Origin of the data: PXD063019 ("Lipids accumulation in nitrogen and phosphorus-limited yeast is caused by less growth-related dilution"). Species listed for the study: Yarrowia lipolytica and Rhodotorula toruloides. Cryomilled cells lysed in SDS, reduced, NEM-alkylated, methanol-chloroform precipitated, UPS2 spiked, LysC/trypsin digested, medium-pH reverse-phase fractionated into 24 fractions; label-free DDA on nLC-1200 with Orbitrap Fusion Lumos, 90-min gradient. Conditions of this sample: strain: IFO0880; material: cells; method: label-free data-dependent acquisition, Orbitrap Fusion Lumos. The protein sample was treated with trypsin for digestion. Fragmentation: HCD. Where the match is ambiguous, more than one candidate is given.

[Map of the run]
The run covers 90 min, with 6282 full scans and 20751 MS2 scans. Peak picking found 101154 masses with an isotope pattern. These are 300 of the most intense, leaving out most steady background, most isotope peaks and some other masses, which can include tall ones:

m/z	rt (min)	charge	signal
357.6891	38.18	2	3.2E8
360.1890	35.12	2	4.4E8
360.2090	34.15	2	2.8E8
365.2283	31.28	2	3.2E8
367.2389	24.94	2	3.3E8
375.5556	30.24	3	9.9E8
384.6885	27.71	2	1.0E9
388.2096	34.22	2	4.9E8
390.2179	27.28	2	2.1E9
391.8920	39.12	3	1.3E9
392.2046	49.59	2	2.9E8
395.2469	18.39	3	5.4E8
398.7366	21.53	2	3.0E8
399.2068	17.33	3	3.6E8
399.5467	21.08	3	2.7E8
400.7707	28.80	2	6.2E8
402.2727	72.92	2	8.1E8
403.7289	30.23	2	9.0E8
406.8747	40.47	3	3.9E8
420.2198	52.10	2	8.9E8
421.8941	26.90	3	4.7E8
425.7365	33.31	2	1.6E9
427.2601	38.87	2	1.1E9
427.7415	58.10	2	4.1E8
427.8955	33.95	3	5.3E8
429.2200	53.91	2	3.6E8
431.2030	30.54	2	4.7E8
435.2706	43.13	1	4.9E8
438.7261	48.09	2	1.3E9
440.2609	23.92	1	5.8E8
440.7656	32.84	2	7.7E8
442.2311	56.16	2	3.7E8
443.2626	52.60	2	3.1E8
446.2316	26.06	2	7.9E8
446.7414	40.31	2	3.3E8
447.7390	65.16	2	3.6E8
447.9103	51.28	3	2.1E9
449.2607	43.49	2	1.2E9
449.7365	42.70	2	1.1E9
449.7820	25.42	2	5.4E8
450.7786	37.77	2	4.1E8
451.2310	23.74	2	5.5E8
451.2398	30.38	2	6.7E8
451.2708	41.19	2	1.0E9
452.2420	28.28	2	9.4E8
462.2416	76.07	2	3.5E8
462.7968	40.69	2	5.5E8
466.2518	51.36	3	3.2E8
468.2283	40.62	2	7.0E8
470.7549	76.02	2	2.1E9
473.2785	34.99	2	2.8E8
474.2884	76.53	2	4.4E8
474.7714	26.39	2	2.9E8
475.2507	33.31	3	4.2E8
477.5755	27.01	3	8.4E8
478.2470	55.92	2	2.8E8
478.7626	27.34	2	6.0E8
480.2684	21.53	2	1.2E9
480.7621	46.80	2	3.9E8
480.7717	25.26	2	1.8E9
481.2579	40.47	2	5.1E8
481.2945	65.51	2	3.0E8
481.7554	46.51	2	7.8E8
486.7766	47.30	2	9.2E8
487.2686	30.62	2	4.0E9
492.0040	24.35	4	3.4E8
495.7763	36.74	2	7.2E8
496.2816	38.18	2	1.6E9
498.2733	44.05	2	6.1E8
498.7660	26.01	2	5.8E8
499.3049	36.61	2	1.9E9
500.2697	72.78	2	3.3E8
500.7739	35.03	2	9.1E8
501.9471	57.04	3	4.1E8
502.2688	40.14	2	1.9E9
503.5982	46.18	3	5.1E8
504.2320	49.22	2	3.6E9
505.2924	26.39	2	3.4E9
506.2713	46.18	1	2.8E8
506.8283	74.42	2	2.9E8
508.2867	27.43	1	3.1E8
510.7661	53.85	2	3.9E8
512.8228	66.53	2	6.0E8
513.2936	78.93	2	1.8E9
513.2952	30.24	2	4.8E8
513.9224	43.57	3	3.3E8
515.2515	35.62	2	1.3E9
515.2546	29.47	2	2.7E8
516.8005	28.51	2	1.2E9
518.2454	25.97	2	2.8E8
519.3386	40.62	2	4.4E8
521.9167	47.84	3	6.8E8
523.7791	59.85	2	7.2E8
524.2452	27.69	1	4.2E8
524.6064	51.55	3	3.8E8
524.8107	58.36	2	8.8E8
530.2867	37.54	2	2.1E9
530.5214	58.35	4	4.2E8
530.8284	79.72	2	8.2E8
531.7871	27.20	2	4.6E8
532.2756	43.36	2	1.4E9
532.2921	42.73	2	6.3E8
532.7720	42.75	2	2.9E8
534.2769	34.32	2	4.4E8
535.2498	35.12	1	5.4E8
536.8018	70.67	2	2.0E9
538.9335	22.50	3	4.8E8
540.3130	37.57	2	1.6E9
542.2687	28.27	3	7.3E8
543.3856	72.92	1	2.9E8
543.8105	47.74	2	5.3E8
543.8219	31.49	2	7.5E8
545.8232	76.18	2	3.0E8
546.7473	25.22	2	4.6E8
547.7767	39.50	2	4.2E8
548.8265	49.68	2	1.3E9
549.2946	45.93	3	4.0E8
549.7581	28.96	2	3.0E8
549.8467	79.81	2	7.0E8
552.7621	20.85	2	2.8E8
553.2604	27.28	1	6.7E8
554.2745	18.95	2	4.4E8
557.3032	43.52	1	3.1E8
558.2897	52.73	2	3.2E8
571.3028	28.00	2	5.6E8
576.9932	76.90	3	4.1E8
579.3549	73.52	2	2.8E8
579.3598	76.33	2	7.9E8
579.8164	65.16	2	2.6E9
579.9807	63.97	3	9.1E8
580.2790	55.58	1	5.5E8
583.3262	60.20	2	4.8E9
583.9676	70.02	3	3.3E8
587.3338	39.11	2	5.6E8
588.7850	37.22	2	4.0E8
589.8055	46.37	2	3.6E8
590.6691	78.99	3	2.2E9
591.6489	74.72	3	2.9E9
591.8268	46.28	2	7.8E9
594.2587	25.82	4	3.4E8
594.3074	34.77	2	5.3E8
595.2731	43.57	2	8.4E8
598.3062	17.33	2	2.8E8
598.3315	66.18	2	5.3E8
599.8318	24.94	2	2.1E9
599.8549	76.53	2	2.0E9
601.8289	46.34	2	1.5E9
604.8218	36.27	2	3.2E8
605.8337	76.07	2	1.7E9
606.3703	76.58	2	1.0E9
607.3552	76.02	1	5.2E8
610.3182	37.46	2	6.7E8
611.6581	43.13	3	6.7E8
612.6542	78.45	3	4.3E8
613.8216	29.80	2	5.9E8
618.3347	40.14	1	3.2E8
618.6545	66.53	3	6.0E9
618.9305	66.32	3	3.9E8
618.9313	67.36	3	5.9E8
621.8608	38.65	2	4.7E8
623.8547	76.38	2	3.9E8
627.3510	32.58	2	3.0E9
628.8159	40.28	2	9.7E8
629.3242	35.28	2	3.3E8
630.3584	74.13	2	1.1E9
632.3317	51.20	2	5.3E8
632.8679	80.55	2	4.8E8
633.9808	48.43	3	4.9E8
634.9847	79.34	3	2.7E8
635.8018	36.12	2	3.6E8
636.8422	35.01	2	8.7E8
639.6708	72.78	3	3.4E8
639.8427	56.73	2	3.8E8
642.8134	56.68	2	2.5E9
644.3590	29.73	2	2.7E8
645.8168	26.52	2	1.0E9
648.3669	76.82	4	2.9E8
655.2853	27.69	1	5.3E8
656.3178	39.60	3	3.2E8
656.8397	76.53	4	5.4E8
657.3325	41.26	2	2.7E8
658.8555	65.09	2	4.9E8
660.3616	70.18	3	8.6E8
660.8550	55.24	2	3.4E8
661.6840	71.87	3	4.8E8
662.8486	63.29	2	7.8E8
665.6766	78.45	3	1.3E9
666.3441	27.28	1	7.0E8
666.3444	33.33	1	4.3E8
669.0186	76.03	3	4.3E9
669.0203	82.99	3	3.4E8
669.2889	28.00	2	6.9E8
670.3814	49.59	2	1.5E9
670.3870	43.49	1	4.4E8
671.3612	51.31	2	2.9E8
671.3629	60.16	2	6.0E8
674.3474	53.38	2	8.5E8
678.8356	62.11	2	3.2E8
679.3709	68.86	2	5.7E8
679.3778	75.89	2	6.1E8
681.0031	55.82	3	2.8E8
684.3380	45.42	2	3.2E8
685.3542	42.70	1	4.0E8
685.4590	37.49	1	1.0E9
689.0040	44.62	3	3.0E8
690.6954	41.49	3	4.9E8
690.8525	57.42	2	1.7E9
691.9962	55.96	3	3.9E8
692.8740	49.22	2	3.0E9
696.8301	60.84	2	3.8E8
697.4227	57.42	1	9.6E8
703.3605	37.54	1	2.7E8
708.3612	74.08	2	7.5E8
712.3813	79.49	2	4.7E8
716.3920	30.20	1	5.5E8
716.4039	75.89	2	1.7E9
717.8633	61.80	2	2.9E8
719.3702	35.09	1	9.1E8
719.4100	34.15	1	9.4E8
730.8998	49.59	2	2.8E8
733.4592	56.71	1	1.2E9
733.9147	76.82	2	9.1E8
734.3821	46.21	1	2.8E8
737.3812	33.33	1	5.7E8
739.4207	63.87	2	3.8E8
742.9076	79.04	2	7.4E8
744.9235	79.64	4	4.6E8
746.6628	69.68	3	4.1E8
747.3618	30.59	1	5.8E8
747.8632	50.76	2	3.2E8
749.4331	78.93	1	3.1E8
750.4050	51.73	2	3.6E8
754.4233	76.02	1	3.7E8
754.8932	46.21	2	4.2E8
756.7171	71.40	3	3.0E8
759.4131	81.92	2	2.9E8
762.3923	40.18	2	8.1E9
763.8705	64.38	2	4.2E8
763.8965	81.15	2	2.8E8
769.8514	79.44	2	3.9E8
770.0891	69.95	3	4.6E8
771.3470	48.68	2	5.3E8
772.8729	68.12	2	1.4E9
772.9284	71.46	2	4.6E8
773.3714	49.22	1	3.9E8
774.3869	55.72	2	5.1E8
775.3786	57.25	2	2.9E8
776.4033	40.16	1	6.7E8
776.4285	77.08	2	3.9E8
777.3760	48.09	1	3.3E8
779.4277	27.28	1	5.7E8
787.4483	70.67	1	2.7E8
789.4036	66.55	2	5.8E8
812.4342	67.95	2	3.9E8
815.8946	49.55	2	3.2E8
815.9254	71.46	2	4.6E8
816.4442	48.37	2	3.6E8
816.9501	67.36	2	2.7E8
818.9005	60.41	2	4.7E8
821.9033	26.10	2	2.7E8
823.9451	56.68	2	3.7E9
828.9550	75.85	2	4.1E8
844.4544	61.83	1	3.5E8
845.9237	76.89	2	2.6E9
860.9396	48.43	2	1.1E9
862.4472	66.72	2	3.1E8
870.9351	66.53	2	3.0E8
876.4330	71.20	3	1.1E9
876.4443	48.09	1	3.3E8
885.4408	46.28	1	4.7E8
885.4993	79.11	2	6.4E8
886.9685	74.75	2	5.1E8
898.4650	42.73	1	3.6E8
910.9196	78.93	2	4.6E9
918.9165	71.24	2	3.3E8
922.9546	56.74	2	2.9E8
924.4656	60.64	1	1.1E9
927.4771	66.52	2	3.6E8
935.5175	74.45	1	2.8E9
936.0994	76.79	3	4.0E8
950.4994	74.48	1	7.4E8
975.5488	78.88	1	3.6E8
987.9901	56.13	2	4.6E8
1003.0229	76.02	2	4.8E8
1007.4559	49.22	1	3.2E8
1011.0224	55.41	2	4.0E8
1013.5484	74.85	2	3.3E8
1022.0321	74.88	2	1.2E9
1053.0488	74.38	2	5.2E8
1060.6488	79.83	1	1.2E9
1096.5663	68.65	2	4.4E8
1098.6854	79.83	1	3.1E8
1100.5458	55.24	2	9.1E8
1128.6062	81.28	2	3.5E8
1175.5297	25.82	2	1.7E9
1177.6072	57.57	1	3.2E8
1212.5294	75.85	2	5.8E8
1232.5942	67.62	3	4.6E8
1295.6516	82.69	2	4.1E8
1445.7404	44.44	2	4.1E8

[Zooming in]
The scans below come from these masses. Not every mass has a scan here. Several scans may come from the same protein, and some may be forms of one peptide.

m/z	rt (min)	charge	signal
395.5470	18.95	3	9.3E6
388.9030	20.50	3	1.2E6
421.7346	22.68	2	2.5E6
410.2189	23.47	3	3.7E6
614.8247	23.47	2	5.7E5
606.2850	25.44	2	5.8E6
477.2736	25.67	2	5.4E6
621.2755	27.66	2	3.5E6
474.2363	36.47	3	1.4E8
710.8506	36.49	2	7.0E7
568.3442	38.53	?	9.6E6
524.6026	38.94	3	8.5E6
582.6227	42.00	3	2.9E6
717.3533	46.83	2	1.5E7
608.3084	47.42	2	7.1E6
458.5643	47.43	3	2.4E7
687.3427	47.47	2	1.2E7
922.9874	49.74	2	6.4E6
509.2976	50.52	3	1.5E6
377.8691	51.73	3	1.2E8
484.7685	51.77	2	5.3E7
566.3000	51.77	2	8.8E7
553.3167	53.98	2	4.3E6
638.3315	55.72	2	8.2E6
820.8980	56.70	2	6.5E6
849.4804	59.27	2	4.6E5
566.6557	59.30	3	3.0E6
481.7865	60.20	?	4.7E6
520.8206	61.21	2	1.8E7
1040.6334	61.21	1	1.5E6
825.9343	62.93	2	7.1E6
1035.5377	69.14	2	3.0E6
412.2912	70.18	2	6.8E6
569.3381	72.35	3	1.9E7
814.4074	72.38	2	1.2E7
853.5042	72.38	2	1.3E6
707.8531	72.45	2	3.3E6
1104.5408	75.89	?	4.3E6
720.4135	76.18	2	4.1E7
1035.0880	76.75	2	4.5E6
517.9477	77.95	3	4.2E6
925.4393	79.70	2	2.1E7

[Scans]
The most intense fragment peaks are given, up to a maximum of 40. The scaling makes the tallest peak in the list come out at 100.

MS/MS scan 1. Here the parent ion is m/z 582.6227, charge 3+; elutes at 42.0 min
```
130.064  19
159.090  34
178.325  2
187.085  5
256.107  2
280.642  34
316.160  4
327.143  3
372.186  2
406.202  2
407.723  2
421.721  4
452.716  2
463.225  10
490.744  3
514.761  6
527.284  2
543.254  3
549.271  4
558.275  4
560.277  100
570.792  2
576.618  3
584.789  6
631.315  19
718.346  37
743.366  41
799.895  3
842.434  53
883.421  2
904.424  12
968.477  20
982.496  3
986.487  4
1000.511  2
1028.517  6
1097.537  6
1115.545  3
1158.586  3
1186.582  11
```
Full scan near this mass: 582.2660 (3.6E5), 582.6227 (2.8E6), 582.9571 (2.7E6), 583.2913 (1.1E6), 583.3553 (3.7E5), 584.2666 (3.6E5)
Leading candidate: ERVAATDVWSAPGSSGR
Assignment confidence: secure, 99%
Could also be: none in contention
Marked peaks:
560.277,y6+
842.434,b8+
743.366,b7+
718.346,y8+
159.090,imm W
280.642,y6++
631.315,y7+
904.424,y9+
1186.582,b11+
463.225,y5+
514.761,b9++
1097.537,b10-H2O+
584.789,b11-H2O++
1028.517,b9+
421.721,b8++
549.271,b10-H2O++
316.160,y7++
558.275,b10++
576.618,precursor-H2O+++
1158.586,a11+
543.254,y6-NH3+
1115.545,b10+
452.716,y9++
406.202,y4+
372.186,b7++

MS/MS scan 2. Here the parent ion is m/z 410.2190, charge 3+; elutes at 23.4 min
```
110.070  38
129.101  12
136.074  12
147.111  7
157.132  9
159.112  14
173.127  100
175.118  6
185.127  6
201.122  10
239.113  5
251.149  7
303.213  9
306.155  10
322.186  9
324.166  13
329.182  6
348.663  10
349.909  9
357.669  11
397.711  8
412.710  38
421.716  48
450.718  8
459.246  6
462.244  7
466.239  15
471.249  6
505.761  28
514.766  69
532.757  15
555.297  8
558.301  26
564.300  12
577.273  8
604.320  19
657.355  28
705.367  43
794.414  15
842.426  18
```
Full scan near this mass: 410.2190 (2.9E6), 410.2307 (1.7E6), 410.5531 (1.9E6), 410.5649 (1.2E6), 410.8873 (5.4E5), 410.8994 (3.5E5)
Leading candidate: TVSVHTWDRK
Assignment confidence: secure, 99%
Could also be: none in contention
Marked peaks:
173.127,a2+
514.766,y8++
421.716,y6++
705.367,y5+
110.070,imm H
412.710,y6-H2O++
505.761,y8-H2O++
604.320,y4+
842.426,y6+
324.166,internal SVH
129.101,y1-H2O+
564.300,y9++
201.122,b2+
306.155,internal SVH-H2O
303.213,y2+
555.297,y9-H2O++
462.244,y7-H2O++
147.111,y1+
471.249,y7++
239.113,internal HT

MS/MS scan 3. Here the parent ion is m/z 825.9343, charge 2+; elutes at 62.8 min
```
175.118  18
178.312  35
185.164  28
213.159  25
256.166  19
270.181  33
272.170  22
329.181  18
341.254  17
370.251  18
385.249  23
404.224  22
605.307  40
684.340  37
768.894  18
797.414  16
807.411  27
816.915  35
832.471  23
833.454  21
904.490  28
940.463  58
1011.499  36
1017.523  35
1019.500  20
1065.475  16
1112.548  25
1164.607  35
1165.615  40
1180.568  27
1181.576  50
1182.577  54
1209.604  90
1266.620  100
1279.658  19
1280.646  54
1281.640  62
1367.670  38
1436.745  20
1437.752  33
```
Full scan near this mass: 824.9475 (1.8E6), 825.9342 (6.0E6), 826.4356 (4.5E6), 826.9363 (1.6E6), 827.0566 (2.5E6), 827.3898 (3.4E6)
Leading candidate: LGITGPTAC[+125.0477]QAGAIPR
Assignment confidence: secure, 99%
Could also be: none in contention
Marked peaks:
1266.620,b13+
1209.604,y11+
940.463,y8+
605.307,y11++
1367.670,y13+
684.340,y13++
1011.499,y9+
1112.548,y10+
385.249,b4+
272.170,y2+
175.118,y1+
329.181,internal GITG

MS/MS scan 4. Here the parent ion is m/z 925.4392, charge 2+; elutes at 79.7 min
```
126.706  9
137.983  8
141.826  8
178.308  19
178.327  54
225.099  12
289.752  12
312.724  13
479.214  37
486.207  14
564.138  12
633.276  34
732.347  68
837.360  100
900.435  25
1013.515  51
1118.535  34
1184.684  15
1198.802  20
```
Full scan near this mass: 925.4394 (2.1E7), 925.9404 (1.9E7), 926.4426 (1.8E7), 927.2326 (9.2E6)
Leading candidate: SHNFFVPAIPSSSPSEF
Assignment confidence: probable, 90%
Could also be: none in contention
Marked peaks:
837.360,y8+
732.347,b6+
1013.515,b9+
479.214,y4+
1118.535,y11+
633.276,b5+
900.435,b8+
486.207,b4+
225.099,b2+

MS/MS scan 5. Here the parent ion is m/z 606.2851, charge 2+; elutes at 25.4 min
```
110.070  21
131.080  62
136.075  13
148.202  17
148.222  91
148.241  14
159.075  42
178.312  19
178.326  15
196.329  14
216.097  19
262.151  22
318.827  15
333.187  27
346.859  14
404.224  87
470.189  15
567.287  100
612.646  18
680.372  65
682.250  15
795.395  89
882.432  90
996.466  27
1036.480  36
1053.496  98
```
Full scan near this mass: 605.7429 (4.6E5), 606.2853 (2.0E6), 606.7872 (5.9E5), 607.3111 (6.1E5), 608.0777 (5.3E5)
Leading candidate: SAGNSDLYAASR
Assignment confidence: secure, 99%
Could also be: none in contention
Marked peaks:
567.287,y5+
1053.496,y10+
882.432,y8+
795.395,y7+
404.224,y4+
680.372,y6+
131.080,a2+
159.075,b2+
1036.480,y10-NH3+
996.466,y9+
333.187,y3+
262.151,y2+
216.097,b3+
136.075,imm Y

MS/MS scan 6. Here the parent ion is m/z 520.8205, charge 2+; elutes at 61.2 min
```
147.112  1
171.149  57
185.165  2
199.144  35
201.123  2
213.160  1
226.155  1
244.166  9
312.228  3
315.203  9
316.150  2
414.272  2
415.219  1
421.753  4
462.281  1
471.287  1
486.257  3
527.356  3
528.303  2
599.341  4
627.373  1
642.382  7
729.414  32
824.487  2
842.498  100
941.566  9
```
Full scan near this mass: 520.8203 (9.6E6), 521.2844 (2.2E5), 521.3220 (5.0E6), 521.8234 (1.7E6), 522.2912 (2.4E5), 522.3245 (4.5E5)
Leading candidate: VVLSDLVAPK
Assignment confidence: secure, 99%
Could also be: none in contention
Marked peaks:
842.498,y8+
171.149,a2+
199.144,b2+
729.414,y7+
244.166,y2+
941.566,y9+
315.203,y3+
642.382,y6+
421.753,y8++
312.228,b3+
527.356,y5+
414.272,y4+
824.487,y8-H2O+
185.165,internal VL-CO
316.150,internal LSD
201.123,internal LS
415.219,internal VLSD
462.281,y9-H2O++
213.160,internal VL
471.287,y9++
147.112,y1+
627.373,b6+
226.155,y2-H2O+

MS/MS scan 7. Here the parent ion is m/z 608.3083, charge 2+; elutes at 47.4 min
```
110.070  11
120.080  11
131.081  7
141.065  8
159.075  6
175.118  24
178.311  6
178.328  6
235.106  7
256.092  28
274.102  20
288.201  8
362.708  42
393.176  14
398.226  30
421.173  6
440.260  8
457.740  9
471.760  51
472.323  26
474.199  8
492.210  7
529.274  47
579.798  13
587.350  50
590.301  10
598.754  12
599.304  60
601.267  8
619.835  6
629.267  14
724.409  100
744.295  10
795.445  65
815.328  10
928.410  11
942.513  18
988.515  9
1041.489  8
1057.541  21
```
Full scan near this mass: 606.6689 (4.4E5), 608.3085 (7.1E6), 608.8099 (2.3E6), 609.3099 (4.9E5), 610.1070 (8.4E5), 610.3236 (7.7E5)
Leading candidate: GTDFAHDAILR
Assignment confidence: secure, 99%
Could also be: none in contention
Marked peaks:
724.409,y6+
795.445,y7+
599.304,precursor-H2O++
471.760,y8++
587.350,y5+
529.274,y9++
362.708,y6++
398.226,y7++
256.092,b3-H2O+
472.323,y4+
175.118,y1+
1057.541,y9+
274.102,b3+
942.513,y8+
629.267,b6+
393.176,a4+
579.798,y10++
928.410,b9+
120.080,imm F
110.070,imm H
744.295,b7+
815.328,b8+
288.201,y2+
474.199,b5-H2O+
601.267,a6+
141.065,b2-H2O+
1041.489,b10+
492.210,b5+
131.081,a2+
159.075,b2+
421.173,b4+

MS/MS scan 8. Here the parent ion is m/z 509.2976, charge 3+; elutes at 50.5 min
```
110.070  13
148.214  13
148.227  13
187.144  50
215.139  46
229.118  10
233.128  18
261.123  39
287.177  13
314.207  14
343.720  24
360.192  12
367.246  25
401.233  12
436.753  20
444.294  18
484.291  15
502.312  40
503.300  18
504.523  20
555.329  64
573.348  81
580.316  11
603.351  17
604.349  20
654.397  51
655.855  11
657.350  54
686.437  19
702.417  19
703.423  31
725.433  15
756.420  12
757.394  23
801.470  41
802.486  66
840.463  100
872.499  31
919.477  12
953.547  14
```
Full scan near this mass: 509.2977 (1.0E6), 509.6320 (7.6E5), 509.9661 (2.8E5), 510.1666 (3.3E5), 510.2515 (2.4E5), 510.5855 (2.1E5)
Leading candidate: RVLDAVADLAAQRK
Assignment confidence: secure, 99%
Could also be: none in contention
Marked peaks:
840.463,b8+
573.348,y5+
555.329,b5+
654.397,b6+
801.470,y7+
502.312,y4+
872.499,y8+
343.720,y6++
436.753,y8++
686.437,y6+
503.300,precursor-H2O+++
484.291,b4+
725.433,b7+
953.547,b9+
287.177,y5++
401.233,y7++
229.118,internal LD

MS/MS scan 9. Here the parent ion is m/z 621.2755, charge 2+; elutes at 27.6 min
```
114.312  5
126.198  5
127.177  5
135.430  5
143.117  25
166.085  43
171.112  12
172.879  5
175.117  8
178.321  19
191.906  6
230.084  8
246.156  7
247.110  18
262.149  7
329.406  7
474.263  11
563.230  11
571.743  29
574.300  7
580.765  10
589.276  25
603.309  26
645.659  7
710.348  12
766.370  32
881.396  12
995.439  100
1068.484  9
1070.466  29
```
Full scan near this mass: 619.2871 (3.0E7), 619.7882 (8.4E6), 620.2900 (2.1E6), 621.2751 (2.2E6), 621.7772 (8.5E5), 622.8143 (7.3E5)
Leading candidate: VM[+15.9949]NDYEEVAR
Assignment confidence: secure, 99%
Could also be: none in contention
Marked peaks:
995.439,y8+
766.370,y6+
571.743,y9++
603.309,y5+
589.276,precursor-CH4SO++
143.117,internal VA-CO
247.110,b2+
881.396,y7+
171.112,internal VA
474.263,y4+
563.230,y9-NH3++
175.117,y1+
246.156,y2+

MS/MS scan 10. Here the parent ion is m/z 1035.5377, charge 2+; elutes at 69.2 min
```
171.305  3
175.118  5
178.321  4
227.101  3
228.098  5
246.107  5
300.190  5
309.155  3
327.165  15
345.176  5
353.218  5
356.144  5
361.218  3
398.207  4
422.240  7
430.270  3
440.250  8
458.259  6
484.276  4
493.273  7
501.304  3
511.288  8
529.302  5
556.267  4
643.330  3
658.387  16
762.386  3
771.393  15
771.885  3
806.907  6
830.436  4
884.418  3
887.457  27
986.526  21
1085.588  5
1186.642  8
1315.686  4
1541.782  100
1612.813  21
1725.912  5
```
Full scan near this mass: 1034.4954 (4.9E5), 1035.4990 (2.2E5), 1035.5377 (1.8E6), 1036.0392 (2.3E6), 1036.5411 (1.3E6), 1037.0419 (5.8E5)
Leading candidate: SASVLAPEETVVGGDSPISVR
Assignment confidence: secure, 99%
Could also be: none in contention
Marked peaks:
1541.782,y15+
887.457,y9+
986.526,y10+
1612.813,y16+
658.387,y6+
327.165,b4-H2O+
771.393,y15++
511.288,b6-H2O+
440.250,b5-H2O+
1186.642,y12+
458.259,b5+
806.907,y16++
1725.912,y17+
175.118,y1+
246.107,b3+
228.098,b3-H2O+
1085.588,y11+
529.302,b6+
345.176,b4+
300.190,internal SVL
356.144,internal PEE
830.436,y8+
1315.686,y13+
501.304,a6+
762.386,y15-H2O++
361.218,y3+
227.101,internal PE

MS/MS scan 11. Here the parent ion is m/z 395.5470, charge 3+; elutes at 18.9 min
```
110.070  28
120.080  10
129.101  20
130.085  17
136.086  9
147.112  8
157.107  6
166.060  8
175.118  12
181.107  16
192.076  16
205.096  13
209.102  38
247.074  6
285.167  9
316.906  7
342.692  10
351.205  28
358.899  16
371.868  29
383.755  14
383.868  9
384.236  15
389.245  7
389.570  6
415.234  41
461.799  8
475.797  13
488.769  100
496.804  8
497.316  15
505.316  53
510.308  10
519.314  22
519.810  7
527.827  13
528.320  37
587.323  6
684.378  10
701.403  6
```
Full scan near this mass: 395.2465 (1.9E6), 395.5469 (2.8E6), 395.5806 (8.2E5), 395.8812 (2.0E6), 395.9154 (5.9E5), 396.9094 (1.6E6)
Leading candidate: AHFGAPSSVRR
Assignment confidence: probable, 90%
Could also be: none in contention
Marked peaks:
488.769,y9++
415.234,y8++
209.102,b2+
371.868,y10+++
351.205,y6++
110.070,imm H
181.107,a2+
205.096,internal FG
175.118,y1+
684.378,y6-NH3+
342.692,y6-NH3++
120.080,imm F
701.403,y6+
157.107,y1-H2O+
587.323,y5-NH3+

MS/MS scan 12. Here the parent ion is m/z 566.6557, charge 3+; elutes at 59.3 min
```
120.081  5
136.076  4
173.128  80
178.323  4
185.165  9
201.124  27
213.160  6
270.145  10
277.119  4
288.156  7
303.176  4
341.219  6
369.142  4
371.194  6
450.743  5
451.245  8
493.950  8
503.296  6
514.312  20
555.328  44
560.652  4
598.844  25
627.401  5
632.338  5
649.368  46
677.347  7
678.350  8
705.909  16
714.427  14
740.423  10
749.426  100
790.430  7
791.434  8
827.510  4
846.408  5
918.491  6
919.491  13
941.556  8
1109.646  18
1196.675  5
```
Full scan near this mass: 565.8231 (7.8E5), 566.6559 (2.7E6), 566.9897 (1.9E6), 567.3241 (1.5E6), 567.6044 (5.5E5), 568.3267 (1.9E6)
Leading candidate: SLSLTSPANLSLPNRK
Assignment confidence: secure, 99%
Could also be: none in contention
Marked peaks:
749.426,y14++
173.128,a2+
649.368,y12++
555.328,y10++
201.124,b2+
598.844,y11++
514.312,y4+
1109.646,y10+
705.909,y13++
714.427,y6+
740.423,y14-H2O++
270.145,b3-H2O+
941.556,y8+
288.156,b3+
1196.675,y11+
627.401,y5+
827.510,y7+
560.652,precursor-H2O+++

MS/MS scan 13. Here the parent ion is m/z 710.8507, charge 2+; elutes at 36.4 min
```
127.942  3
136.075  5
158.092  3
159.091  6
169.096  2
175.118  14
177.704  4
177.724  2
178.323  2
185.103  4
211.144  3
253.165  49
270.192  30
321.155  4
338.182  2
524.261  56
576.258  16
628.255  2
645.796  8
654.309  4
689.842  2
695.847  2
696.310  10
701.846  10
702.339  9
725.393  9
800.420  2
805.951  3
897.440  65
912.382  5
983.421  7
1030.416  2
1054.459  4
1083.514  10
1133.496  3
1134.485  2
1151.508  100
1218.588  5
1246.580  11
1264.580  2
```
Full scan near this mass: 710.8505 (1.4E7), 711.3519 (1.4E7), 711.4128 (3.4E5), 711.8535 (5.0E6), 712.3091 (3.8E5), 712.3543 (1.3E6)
Leading candidate: IRPAASEGDWYR
Assignment confidence: secure, 99%
Could also be: none in contention
Marked peaks:
1151.508,y10+
897.440,b9+
524.261,y3+
253.165,b2-NH3+
270.192,b2+
576.258,y10++
175.118,y1+
1246.580,b11+
1083.514,b10+
701.846,precursor-H2O++
696.310,y5+
702.339,precursor-NH3++
725.393,b7+
645.796,y11-NH3++
983.421,y8+
159.091,imm W
136.075,imm Y
1218.588,a11+
912.382,y7+
321.155,y2-NH3+
1054.459,y9+
654.309,y11++
158.092,y1-NH3+
1133.496,y10-H2O+
169.096,internal PA
1134.485,y10-NH3+
338.182,y2+

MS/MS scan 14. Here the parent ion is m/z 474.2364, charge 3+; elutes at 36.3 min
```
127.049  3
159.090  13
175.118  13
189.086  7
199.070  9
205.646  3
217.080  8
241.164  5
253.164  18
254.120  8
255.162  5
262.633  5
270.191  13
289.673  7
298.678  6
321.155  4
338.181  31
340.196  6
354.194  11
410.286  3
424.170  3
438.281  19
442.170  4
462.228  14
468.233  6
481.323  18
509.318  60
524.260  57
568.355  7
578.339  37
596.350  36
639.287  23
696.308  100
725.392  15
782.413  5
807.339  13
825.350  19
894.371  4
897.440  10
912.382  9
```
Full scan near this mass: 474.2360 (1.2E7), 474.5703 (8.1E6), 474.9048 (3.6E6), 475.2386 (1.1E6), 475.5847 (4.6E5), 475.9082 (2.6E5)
The same neutral mass as scan 13, in a different charge state and at about the same time. Recurring here: that scan's b2+, b7+, b9+, y1+, y2+, y3+, y5+ and y7+.
Leading candidate: IRPAASEGDWYR
Assignment confidence: secure, 99%
Could also be: none in contention
Marked peaks:
696.308,y5+
509.318,b5+
524.260,y3+
578.339,b6-H2O+
596.350,b6+
338.181,y2+
639.287,y4+
825.350,y6+
438.281,b4+
253.164,b2-NH3+
481.323,a5+
725.392,b7+
270.191,b2+
159.090,imm W
175.118,y1+
807.339,y6-H2O+
354.194,b7-H2O++
897.440,b9+
199.070,internal SE-H2O
912.382,y7+
254.120,y3-NH3++
217.080,internal SE
568.355,a6+
289.673,b6-H2O++
189.086,internal SE-CO
298.678,b6++
468.233,precursor-H2O+++
255.162,b5++
782.413,b8+
262.633,y3++
321.155,y2-NH3+
894.371,y7-H2O+
410.286,a4+

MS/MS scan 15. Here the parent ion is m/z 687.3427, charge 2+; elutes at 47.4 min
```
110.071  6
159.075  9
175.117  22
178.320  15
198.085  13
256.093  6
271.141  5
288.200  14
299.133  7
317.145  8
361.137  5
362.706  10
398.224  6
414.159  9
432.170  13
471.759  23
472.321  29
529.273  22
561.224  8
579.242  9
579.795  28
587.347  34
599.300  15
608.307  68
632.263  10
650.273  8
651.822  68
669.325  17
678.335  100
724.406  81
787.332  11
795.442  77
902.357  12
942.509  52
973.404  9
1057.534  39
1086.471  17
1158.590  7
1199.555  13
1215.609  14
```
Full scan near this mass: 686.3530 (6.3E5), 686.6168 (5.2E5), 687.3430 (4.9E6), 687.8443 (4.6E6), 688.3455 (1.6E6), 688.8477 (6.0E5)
Compared with scan 7, the neutral mass is about 158.07 Da heavier. Shared peaks include that scan's y6++, y7+, y7++, y8+, y8++, y9+, y9++ and y10++. Moved by the same mass: scan 7's b2+ to 317.145 (b4+ here), b3+ to 432.170 (b5+ here), b4+ to 579.242 (b6+ here), b5+ to 650.273 (b7+ here), b6+ to 787.332 (b8+ here).
Leading candidate: ASGTDFAHDAILR
Assignment confidence: secure, 99%
Could also be: none in contention
Marked peaks:
678.335,precursor-H2O++
724.406,y6+
795.442,y7+
651.822,y12++
608.307,y11++
942.509,y8+
1057.534,y9+
587.347,y5+
472.321,y4+
579.795,y10++
471.759,y8++
529.273,y9++
175.117,y1+
1086.471,b11+
599.300,y11-H2O++
288.200,y2+
1215.609,y11+
1199.555,b12+
432.170,b5+
198.085,b3-H2O+
902.357,b9+
787.332,b8+
362.706,y6++
632.263,b7-H2O+
159.075,b2+
414.159,b5-H2O+
579.242,b6+
973.404,b10+
561.224,b6-H2O+
650.273,b7+
317.145,b4+
1158.590,y10+
299.133,b4-H2O+
398.224,y7++
110.071,imm H

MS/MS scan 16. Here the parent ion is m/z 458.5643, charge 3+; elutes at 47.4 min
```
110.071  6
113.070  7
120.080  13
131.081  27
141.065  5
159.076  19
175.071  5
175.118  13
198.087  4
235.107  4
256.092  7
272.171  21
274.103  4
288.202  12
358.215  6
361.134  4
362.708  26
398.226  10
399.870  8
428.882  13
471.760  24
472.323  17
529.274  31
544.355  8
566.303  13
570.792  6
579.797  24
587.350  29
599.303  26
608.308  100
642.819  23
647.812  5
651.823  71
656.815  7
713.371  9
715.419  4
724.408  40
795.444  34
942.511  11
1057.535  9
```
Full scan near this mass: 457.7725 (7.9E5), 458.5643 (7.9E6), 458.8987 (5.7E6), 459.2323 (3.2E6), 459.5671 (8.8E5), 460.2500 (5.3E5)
The same neutral mass as scan 15, in a different charge state and at about the same time. Shared peaks include scan 15's y7++, y8+, y8++, y9+, y9++, y10++, y11++ and y12++.
Leading candidate: ASGTDFAHDAILR
Assignment confidence: probable, 90%
Could also be: ASSADFAHDAILR (outside chance, 5%)
The fragments do not clearly separate these candidates.
Marked peaks (first sequence):
608.308,y11++
651.823,y12++
724.408,y6+
795.444,y7+
529.274,y9++
587.350,y5+
131.081,a2+
599.303,y11-H2O++
362.708,y6++
579.797,y10++
471.760,y8++
642.819,y12-H2O++
159.076,b2+
472.323,y4+
175.118,y1+
120.080,imm F
288.202,y2+
942.511,y8+
398.226,y7++
1057.535,y9+
256.092,internal GTD-H2O
570.792,y10-H2O++
110.071,imm H
141.065,b2-H2O+
361.134,internal SGTD
198.087,b3-H2O+
274.103,internal GTD

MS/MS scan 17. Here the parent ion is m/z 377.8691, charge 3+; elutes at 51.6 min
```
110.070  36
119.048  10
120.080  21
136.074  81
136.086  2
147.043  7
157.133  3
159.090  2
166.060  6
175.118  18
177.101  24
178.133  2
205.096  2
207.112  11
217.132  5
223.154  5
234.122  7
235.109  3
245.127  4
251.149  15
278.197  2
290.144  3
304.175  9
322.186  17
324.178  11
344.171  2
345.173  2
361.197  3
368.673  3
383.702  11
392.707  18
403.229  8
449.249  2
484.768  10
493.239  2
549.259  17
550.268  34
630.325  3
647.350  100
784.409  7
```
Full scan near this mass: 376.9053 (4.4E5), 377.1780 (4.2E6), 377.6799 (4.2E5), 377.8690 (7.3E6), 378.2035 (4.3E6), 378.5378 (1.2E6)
Leading candidate: YALHPFLDR
Assignment confidence: secure, 99%
Could also be: none in contention
Marked peaks:
647.350,y5+
136.074,imm Y
110.070,imm H
120.080,imm F
175.118,y1+
392.707,y6++
322.186,internal ALH
251.149,internal LH
324.178,y5++
383.702,y6-H2O++
207.112,a2+
484.768,y8++
403.229,y3+
784.409,y6+
234.122,b4-H2O++
217.132,internal PF-CO
223.154,internal LH-CO
245.127,internal PF
290.144,y2+
630.325,y5-NH3+
235.109,b2+
449.249,y7++

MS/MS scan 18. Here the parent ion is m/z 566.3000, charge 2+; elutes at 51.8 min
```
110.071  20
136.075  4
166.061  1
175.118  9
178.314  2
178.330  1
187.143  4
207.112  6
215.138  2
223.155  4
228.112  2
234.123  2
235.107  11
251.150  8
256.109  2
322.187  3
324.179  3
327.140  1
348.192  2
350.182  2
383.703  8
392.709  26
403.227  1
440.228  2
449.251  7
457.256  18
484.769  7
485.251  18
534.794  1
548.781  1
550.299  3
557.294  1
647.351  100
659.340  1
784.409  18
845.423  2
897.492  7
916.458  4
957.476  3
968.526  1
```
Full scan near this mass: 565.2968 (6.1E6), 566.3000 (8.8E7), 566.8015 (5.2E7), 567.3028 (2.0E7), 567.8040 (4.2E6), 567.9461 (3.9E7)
The same neutral mass as scan 17, in a different charge state and at about the same time. Recurring here: that scan's y1+, y3+, y5+, y5++, y6+, y6++, y7++ and y8++.
Leading candidate: YALHPFLDR
Assignment confidence: secure, 99%
Could also be: none in contention
Marked peaks:
647.351,y5+
392.709,y6++
110.071,imm H
784.409,y6+
485.251,b4+
457.256,a4+
235.107,b2+
175.118,y1+
383.703,y6-H2O++
251.150,internal LH
449.251,y7++
484.769,y8++
897.492,y7+
207.112,a2+
136.075,imm Y
223.155,internal LH-CO
957.476,b8+
550.299,y4+
324.179,y5++
322.187,internal ALH
234.123,b4-H2O++
348.192,b3+
968.526,y8+
557.294,precursor-H2O++
403.227,y3+

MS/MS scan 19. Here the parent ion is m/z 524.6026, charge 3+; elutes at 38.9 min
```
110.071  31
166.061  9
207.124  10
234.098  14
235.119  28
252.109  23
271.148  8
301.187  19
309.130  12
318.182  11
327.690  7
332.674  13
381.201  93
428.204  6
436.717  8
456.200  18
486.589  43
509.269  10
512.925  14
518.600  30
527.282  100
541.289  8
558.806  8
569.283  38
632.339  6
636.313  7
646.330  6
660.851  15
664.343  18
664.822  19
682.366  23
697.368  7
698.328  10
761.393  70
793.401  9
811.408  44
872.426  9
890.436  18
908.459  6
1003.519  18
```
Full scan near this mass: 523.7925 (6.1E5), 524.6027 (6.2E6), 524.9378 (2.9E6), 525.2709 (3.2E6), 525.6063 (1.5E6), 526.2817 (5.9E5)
Leading candidate: GGHGFIIEPHPEGPK
Assignment confidence: secure, 99%
Could also be: none in contention
Marked peaks:
527.282,y5+
381.201,y7++
761.393,y7+
811.408,b8+
486.589,y13+++
569.283,b6+
110.071,imm H
518.600,precursor-H2O+++
235.119,internal PH
682.366,b7+
252.109,b3+
664.822,b13++
301.187,y3+
664.343,y6+
456.200,b5+
890.436,y8+
1003.519,y9+
660.851,y12++
234.098,b3-H2O+
332.674,y6++
309.130,b4+
318.182,internal GFI
509.269,y5-H2O+
207.124,internal PH-CO
872.426,y8-H2O+
793.401,b8-H2O+
436.717,y8-H2O++
541.289,a6+
558.806,y10++
636.313,b12++
632.339,y11++
908.459,b9+
428.204,a5+
646.330,y6-H2O+

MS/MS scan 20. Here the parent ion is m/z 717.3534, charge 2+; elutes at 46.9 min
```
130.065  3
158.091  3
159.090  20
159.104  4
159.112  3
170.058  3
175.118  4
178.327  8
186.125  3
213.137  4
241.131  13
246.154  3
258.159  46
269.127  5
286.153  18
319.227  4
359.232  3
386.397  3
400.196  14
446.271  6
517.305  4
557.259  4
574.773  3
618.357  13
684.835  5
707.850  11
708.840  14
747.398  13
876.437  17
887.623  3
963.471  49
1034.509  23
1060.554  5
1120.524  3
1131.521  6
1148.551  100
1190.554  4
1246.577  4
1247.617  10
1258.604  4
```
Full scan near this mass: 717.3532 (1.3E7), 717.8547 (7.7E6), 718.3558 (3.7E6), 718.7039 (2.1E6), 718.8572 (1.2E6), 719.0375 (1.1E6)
Leading candidate: WVNASEETASLAR
Assignment confidence: secure, 99%
Could also be: none in contention
Marked peaks:
1148.551,y11+
963.471,y9+
258.159,a2+
1034.509,y10+
159.090,imm W
286.153,b2+
876.437,y8+
400.196,b3+
708.840,precursor-NH3++
747.398,y7+
618.357,y6+
1247.617,y12+
446.271,y4+
1131.521,y11-NH3+
517.305,y5+
175.118,y1+
246.154,y2+
574.773,y11++
158.091,y1-NH3+

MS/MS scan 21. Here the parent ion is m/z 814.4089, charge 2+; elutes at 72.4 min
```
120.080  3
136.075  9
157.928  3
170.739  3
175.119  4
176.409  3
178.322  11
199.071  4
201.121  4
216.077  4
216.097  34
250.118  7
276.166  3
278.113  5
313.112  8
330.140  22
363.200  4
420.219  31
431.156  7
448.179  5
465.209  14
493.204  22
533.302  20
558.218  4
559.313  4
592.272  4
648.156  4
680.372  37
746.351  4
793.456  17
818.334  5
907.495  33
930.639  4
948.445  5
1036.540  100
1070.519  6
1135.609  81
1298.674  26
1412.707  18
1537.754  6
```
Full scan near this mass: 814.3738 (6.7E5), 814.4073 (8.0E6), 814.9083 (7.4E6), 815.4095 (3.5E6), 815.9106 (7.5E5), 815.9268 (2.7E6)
Leading candidate: TNNYVENLFIGSTR
Assignment confidence: secure, 99%
Could also be: none in contention
Marked peaks:
1036.540,y9+
1135.609,y10+
680.372,y6+
216.097,b2+
907.495,y8+
420.219,y4+
1298.674,y11+
493.204,b4+
330.140,b3+
533.302,y5+
1412.707,y12+
793.456,y7+
465.209,a4+
136.075,imm Y
313.112,b3-NH3+
250.118,internal NY-CO
948.445,b8+
818.334,b7-NH3+
278.113,internal NY
592.272,b5+
175.119,y1+
363.200,y3+
199.071,b2-NH3+
276.166,y2+
120.080,imm F

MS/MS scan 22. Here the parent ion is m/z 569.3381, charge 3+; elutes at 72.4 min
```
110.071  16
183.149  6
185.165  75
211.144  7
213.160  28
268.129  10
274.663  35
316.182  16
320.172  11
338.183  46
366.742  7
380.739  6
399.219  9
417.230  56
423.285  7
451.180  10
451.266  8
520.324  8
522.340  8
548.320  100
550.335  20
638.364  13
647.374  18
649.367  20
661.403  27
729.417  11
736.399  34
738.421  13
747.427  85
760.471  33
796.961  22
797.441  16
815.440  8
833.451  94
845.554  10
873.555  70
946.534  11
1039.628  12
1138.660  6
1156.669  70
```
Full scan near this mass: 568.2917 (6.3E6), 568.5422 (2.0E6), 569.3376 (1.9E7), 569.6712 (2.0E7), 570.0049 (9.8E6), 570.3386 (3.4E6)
Leading candidate: LVSLHPLLPSTPIYR
Assignment confidence: secure, 99%
Could also be: none in contention
Marked peaks:
548.320,y4+
833.451,y7+
747.427,y13++
185.165,a2+
873.555,b8+
1156.669,y10+
417.230,y7++
338.183,y2+
274.663,y4++
736.399,y6+
760.471,b7+
213.160,b2+
796.961,y14++
649.367,y5+
550.335,b5+
647.374,y11++
316.182,y5-H2O++
110.071,imm H
738.421,y13-H2O++
638.364,y11-H2O++
1039.628,b10-H2O+
946.534,y8+
320.172,y2-H2O+
522.340,a5+
815.440,y7-H2O+
520.324,b10-H2O++
451.266,y3+
211.144,internal PL
183.149,internal PL-CO
380.739,b7++
1138.660,y10-H2O+

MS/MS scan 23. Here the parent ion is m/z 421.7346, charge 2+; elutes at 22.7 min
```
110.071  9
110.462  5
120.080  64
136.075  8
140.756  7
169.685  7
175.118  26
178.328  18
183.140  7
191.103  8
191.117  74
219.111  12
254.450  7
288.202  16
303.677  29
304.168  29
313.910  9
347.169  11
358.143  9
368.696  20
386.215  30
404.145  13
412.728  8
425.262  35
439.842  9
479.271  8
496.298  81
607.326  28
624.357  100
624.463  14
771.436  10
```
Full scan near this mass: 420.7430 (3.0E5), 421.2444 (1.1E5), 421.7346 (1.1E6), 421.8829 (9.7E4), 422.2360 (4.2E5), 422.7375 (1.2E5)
Leading candidate: AFQAHIR
Assignment confidence: secure, 99%
Could also be: none in contention
Marked peaks:
624.357,y5+
496.298,y4+
191.117,a2+
120.080,imm F
425.262,y3+
386.215,y6++
304.168,y5-NH3++
607.326,y5-NH3+
175.118,y1+
288.202,y2+
219.111,b2+
347.169,b3+
110.071,imm H
412.728,precursor-H2O++
479.271,y4-NH3+

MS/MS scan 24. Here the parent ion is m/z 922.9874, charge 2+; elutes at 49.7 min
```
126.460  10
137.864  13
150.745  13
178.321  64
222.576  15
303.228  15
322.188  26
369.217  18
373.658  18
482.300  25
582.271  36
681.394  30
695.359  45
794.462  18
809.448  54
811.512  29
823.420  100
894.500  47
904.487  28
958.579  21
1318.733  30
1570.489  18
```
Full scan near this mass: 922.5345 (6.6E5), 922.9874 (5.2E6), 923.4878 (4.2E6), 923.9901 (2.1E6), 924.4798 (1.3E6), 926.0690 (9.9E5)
Leading candidate: not identified

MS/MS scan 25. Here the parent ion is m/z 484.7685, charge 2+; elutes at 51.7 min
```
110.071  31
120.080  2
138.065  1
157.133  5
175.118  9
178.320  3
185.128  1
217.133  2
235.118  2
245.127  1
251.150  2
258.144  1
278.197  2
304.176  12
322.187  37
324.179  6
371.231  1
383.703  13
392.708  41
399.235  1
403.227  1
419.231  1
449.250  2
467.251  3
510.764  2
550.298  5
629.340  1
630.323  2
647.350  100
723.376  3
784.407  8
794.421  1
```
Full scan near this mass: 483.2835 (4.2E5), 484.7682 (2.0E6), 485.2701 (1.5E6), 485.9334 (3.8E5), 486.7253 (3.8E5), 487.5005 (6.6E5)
Compared with scan 18, this peptide measures about 163.06 Da lighter. The two peak together, so the shorter may have broken off the longer in the ion source. Shared peaks include scan 18's y1+, y3+, y4+, y5+, y5++, y6+, y6++ and y7++. Shifted by that mass: scan 18's b3+ to 185.128 (b2+ here), b4+ to 322.187 (b3+ here), b8+ to 794.421 (b7+ here).
Leading candidate: ALHPFLDR
Assignment confidence: secure, 99%
Could also be: none in contention
Marked peaks:
647.350,y5+
392.708,y6++
322.187,b3+
110.071,imm H
383.703,y6-H2O++
304.176,b3-H2O+
175.118,y1+
784.407,y6+
324.179,y5++
157.133,a2+
550.298,y4+
235.118,internal HP
630.323,y5-NH3+
251.150,internal LH
217.133,internal PF-CO
449.250,y7++
120.080,imm F
185.128,b2+
794.421,b7+
245.127,internal PF
403.227,y3+
629.340,y5-H2O+

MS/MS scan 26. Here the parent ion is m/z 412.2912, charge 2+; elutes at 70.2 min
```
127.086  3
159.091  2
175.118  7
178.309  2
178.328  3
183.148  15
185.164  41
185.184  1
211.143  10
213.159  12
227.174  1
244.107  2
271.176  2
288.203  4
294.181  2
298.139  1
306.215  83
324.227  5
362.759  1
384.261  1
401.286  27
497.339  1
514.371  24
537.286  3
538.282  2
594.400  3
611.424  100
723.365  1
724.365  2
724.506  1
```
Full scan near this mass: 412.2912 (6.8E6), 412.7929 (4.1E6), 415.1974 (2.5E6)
Leading candidate: VLPLLLR
Assignment confidence: outside chance, 30%
Could also be: VLPLILR (outside chance, 30%); VLPLLIR (outside chance, 15%); VLPIIIR (outside chance, 15%)
The sequence fits with Ile and with Leu.
Marked peaks (first sequence):
611.424,y5+
306.215,y5++
185.164,a2+
401.286,y3+
514.371,y4+
183.148,internal LP-CO
213.159,b2+
211.143,internal LP
175.118,y1+
324.227,internal LPL
288.203,y2+
594.400,y5-NH3+
271.176,y2-NH3+
362.759,y6++
724.506,y6+
227.174,internal LL
497.339,y4-NH3+
384.261,y3-NH3+

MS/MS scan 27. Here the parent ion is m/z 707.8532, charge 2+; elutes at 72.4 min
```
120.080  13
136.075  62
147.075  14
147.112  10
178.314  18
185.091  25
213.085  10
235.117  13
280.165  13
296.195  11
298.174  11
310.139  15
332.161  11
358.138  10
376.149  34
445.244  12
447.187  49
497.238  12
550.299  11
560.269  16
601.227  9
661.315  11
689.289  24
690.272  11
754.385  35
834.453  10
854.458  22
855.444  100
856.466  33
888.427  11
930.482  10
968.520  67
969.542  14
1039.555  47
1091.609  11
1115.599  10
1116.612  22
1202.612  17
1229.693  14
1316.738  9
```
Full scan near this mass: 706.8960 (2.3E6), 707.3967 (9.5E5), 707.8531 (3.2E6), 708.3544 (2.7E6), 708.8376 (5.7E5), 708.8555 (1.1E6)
Leading candidate: DPYALTGFGAGFAK
Assignment confidence: secure, 99%
Could also be: none in contention
Marked peaks:
855.444,y9+
968.520,y10+
136.075,imm Y
447.187,b4+
1039.555,y11+
754.385,y8+
376.149,b3+
185.091,a2+
1202.612,y12+
560.269,b5+
120.080,imm F
445.244,internal PYAL
661.315,b6+
332.161,internal PYA
550.299,y6+
358.138,b3-H2O+
213.085,b2+
147.112,y1+

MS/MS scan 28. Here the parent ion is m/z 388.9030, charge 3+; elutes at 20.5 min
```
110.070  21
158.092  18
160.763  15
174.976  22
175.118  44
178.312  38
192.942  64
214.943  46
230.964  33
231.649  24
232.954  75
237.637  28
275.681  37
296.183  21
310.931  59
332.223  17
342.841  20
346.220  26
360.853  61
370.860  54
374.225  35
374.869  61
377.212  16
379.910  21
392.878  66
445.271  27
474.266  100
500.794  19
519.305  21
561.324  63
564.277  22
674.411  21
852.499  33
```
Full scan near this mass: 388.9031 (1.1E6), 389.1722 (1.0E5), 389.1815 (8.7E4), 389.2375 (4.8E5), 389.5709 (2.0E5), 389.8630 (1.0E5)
Leading candidate: RRPPALPTTR
Assignment confidence: probable, 95%
Could also be: none in contention
Marked peaks:
474.266,y4+
561.324,b5-NH3+
175.118,y1+
852.499,y8+
237.637,y4++
445.271,b8++
346.220,b6++
674.411,b6-NH3+
296.183,b2-NH3+
158.092,y1-NH3+
377.212,y3+

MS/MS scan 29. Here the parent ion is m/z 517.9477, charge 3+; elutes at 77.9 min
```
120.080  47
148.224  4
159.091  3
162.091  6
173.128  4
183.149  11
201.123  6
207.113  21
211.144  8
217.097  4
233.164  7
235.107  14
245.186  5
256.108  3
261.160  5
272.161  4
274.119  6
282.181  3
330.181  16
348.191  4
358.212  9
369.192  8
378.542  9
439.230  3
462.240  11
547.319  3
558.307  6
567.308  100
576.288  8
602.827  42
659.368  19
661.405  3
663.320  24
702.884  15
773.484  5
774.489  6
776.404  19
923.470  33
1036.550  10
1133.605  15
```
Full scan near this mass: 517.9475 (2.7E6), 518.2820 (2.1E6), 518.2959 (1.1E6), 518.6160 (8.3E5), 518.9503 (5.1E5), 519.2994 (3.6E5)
Leading candidate: FSLAPLFISHTYR
Assignment confidence: secure, 99%
Could also be: none in contention
Marked peaks:
567.308,y9++
120.080,imm F
602.827,y10++
923.470,y7+
663.320,y5+
207.113,a2+
776.404,y6+
659.368,y11++
330.181,b3-H2O+
1133.605,y9+
702.884,y12++
235.107,b2+
183.149,internal PL-CO
462.240,y7++
1036.550,y8+
358.212,internal PLF
211.144,internal PL
576.288,y4+
233.164,internal LF-CO
201.123,internal SL
558.307,y9-H2O++
261.160,internal LF
348.191,b3+
272.161,internal SLA
173.128,internal SL-CO
217.097,b2-H2O+
439.230,y3+
282.181,internal LAP

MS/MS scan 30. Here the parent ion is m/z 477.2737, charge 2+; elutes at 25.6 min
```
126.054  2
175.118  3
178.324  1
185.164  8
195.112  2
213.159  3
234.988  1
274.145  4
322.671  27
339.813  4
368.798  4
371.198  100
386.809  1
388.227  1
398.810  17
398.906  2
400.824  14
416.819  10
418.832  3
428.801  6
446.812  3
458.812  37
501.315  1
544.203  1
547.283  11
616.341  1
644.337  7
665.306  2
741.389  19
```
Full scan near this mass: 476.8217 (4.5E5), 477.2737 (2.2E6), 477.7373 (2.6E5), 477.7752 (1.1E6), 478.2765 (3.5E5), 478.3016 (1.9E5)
Leading candidate: LVPPPSTSR
Assignment confidence: favoured, 80%
Could also be: none in contention
Marked peaks:
371.198,y7++
322.671,y6++
741.389,y7+
547.283,y5+
185.164,a2+
644.337,y6+
274.145,y5++
213.159,b2+
175.118,y1+
195.112,internal PP

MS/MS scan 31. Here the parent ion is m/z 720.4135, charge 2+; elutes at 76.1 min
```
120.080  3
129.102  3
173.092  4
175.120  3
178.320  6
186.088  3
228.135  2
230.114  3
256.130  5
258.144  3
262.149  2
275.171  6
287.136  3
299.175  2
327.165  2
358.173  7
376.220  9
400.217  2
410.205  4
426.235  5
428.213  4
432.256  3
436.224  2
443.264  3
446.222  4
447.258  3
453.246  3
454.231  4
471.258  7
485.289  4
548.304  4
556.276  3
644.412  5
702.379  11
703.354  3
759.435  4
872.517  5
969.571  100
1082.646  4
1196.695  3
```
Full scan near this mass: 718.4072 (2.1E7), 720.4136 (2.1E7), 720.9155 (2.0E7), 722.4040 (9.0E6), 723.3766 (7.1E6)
Leading candidate: ATANLPIDLVAVSR
Assignment confidence: secure, 99%
Could also be: none in contention
Marked peaks:
969.571,y9+
358.173,b4+
471.258,b5+
872.517,y8+
644.412,y6+
1082.646,y10+
759.435,y7+
173.092,b2+
454.231,b5-NH3+
485.289,y9++
186.088,internal AN
453.246,b5-H2O+
432.256,y4+
1196.695,y11+
258.144,internal AVS
287.136,internal TAN
175.120,y1+
400.217,internal TANL
228.135,internal NL
262.149,y2+

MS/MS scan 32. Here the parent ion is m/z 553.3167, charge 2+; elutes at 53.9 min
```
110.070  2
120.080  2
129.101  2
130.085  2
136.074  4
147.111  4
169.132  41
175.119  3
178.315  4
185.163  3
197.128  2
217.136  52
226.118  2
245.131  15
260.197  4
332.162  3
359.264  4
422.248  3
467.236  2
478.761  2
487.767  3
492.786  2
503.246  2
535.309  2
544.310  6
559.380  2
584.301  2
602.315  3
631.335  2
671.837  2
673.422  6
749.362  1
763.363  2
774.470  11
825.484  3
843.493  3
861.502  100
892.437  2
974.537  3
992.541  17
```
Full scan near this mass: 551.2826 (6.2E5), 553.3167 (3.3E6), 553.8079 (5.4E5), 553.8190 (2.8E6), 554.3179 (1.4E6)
Leading candidate: LMSTNSLVLK
Assignment confidence: secure, 99%
Could also be: none in contention
Marked peaks:
861.502,y8+
217.136,a2+
992.541,y9+
245.131,b2+
774.470,y7+
673.422,y6+
544.310,precursor-H2O++
147.111,y1+
359.264,y3+
260.197,y2+
843.493,y8-H2O+
974.537,y9-H2O+
332.162,b3+
422.248,y8-H2O++
487.767,y9-H2O++
130.085,y1-NH3+
559.380,y5+
129.101,y1-H2O+

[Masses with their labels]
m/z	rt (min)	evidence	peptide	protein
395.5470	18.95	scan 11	AHFGAPSSVRR	FGENESH: predicted gene_6.423 protein (A0A0K3CGG8)
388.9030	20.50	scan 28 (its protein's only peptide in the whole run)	RRPPALPTTR	Anp1-domain containing protein (A0A2S9ZXV0) (rests on one peptide)
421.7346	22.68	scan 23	AFQAHIR	ATP-dependent RNA helicase (A0A0K3CE24)
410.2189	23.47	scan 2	TVSVHTWDRK	T-cell immunomodulatory protein TIP C2 domain-containing protein (A0A0K3CH51)
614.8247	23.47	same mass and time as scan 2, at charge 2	TVSVHTWDRK	T-cell immunomodulatory protein TIP C2 domain-containing protein (A0A0K3CH51)
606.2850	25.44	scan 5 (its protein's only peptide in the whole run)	SAGNSDLYAASR	BY PROTMAP: gi|472584091|gb|EMS21697.1| amino acid transmembrane transporter [Rhodosporidium toruloides NP11] gi|647394586|emb|CDR35817.1| RHTO0S01e07734g1_1 [Rhodosporidium toruloides] (A0A0K3CQ72) (rests on one peptide)
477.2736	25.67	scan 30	LVPPPSTSR (uncertain)	ATP-dependent RNA helicase (A0A0K3CE24), if the peptide is right
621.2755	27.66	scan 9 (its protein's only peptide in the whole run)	VM[+15.9949]NDYEEVAR	Chloride channel protein (A0A0K3CG23) (rests on one peptide)
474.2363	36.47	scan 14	IRPAASEGDWYR	Valine--tRNA ligase, mitochondrial (A0A2T0A3L0)
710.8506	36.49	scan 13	IRPAASEGDWYR	Valine--tRNA ligase, mitochondrial (A0A2T0A3L0)
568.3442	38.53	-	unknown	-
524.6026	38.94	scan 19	GGHGFIIEPHPEGPK	Golgi-body localization protein domain-domain containing protein (A0A0K3CTQ6)
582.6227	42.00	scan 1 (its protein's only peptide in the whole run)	ERVAATDVWSAPGSSGR	Cysteine-rich PDZ-binding protein (A0A061BJB9) (rests on one peptide)
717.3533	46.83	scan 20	WVNASEETASLAR	ATP-dependent RNA helicase (A0A0K3CE24)
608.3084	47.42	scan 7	GTDFAHDAILR	ATP-dependent RNA helicase (A0A0K3CE24)
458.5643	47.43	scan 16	ASGTDFAHDAILR	ATP-dependent RNA helicase (A0A0K3CE24)
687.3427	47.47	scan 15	ASGTDFAHDAILR	ATP-dependent RNA helicase (A0A0K3CE24)
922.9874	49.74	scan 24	unknown	-
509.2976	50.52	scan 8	RVLDAVADLAAQRK	Golgi-body localization protein domain-domain containing protein (A0A0K3CTQ6)
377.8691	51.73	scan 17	YALHPFLDR	Valine--tRNA ligase, mitochondrial (A0A2T0A3L0)
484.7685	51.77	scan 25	ALHPFLDR	Valine--tRNA ligase, mitochondrial (A0A2T0A3L0)
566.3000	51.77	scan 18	YALHPFLDR	Valine--tRNA ligase, mitochondrial (A0A2T0A3L0)
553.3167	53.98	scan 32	LMSTNSLVLK	FGENESH: predicted gene_6.423 protein (A0A0K3CGG8)
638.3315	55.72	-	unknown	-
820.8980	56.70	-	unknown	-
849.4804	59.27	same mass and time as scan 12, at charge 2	SLSLTSPANLSLPNRK	Golgi-body localization protein domain-domain containing protein (A0A0K3CTQ6)
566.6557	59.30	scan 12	SLSLTSPANLSLPNRK	Golgi-body localization protein domain-domain containing protein (A0A0K3CTQ6)
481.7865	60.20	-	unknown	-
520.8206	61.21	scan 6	VVLSDLVAPK	Alcohol acetyltransferase (A0A2T0AAA6)
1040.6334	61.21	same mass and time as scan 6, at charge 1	VVLSDLVAPK	Alcohol acetyltransferase (A0A2T0AAA6)
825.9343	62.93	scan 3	LGITGPTAC[+125.0477]QAGAIPR	ATP-dependent RNA helicase (A0A0K3CE24)
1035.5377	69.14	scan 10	SASVLAPEETVVGGDSPISVR	Alcohol acetyltransferase (A0A2T0AAA6)
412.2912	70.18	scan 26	VLPLLLR (I or L uncertain)	Golgi-body localization protein domain-domain containing protein (A0A0K3CTQ6)
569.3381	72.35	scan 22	LVSLHPLLPSTPIYR	ATP-dependent RNA helicase (A0A0K3CE24)
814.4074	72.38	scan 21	TNNYVENLFIGSTR	T-cell immunomodulatory protein TIP C2 domain-containing protein (A0A0K3CH51)
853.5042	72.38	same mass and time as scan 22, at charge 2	LVSLHPLLPSTPIYR	ATP-dependent RNA helicase (A0A0K3CE24)
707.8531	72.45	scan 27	DPYALTGFGAGFAK	Golgi-body localization protein domain-domain containing protein (A0A0K3CTQ6)
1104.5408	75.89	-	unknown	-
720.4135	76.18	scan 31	ATANLPIDLVAVSR	Golgi-body localization protein domain-domain containing protein (A0A0K3CTQ6)
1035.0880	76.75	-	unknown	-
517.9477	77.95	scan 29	FSLAPLFISHTYR	Golgi-body localization protein domain-domain containing protein (A0A0K3CTQ6)
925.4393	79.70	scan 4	SHNFFVPAIPSSSPSEF	Valine--tRNA ligase, mitochondrial (A0A2T0A3L0)

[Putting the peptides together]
- Scans 2 and 21: 2 peptides of T-cell immunomodulatory protein TIP C2 domain-containing protein (FGENESH: predicted gene_7.96, A0A0K3CH51). These scans cover residues 73-82 and 572-585 of its 676 residues.
- Scans 3, 7, 15, 16, 20, 22 and 23: 6 peptides of ATP-dependent RNA helicase (FGENESH: predicted gene_5.589, A0A0K3CE24). These scans cover residues 199-214, 230-242, 642-656, 810-822 and 824-830 of its 942 residues. Scan 30 may belong here too.
- Scans 4, 13, 14, 17, 18 and 25: 4 peptides of Valine--tRNA ligase, mitochondrial (AAT19DRAFT_16528, A0A2T0A3L0). These scans cover residues 158-174, 429-437 and 568-579 of its 1129 residues.
- Scans 6 and 10: 2 peptides of Alcohol acetyltransferase (AAT19DRAFT_13960, A0A2T0AAA6). These scans cover residues 187-196 and 261-281 of its 470 residues.
- Scans 8, 12, 19, 26, 27, 29 and 31: 7 peptides of Golgi-body localization protein domain-domain containing protein (FGENESH: predicted gene_14.17, A0A0K3CTQ6). These scans cover residues 28-34, 326-339, 1317-1331, 1471-1484, 1699-1712, 1882-1897 and 1969-1981 of its 3253 residues.
- Scans 11 and 32: 2 peptides of FGENESH: predicted gene_6.423 protein (FGENESH: predicted gene_6.423, A0A0K3CGG8). These scans cover residues 14-24 and 660-669 of its 765 residues.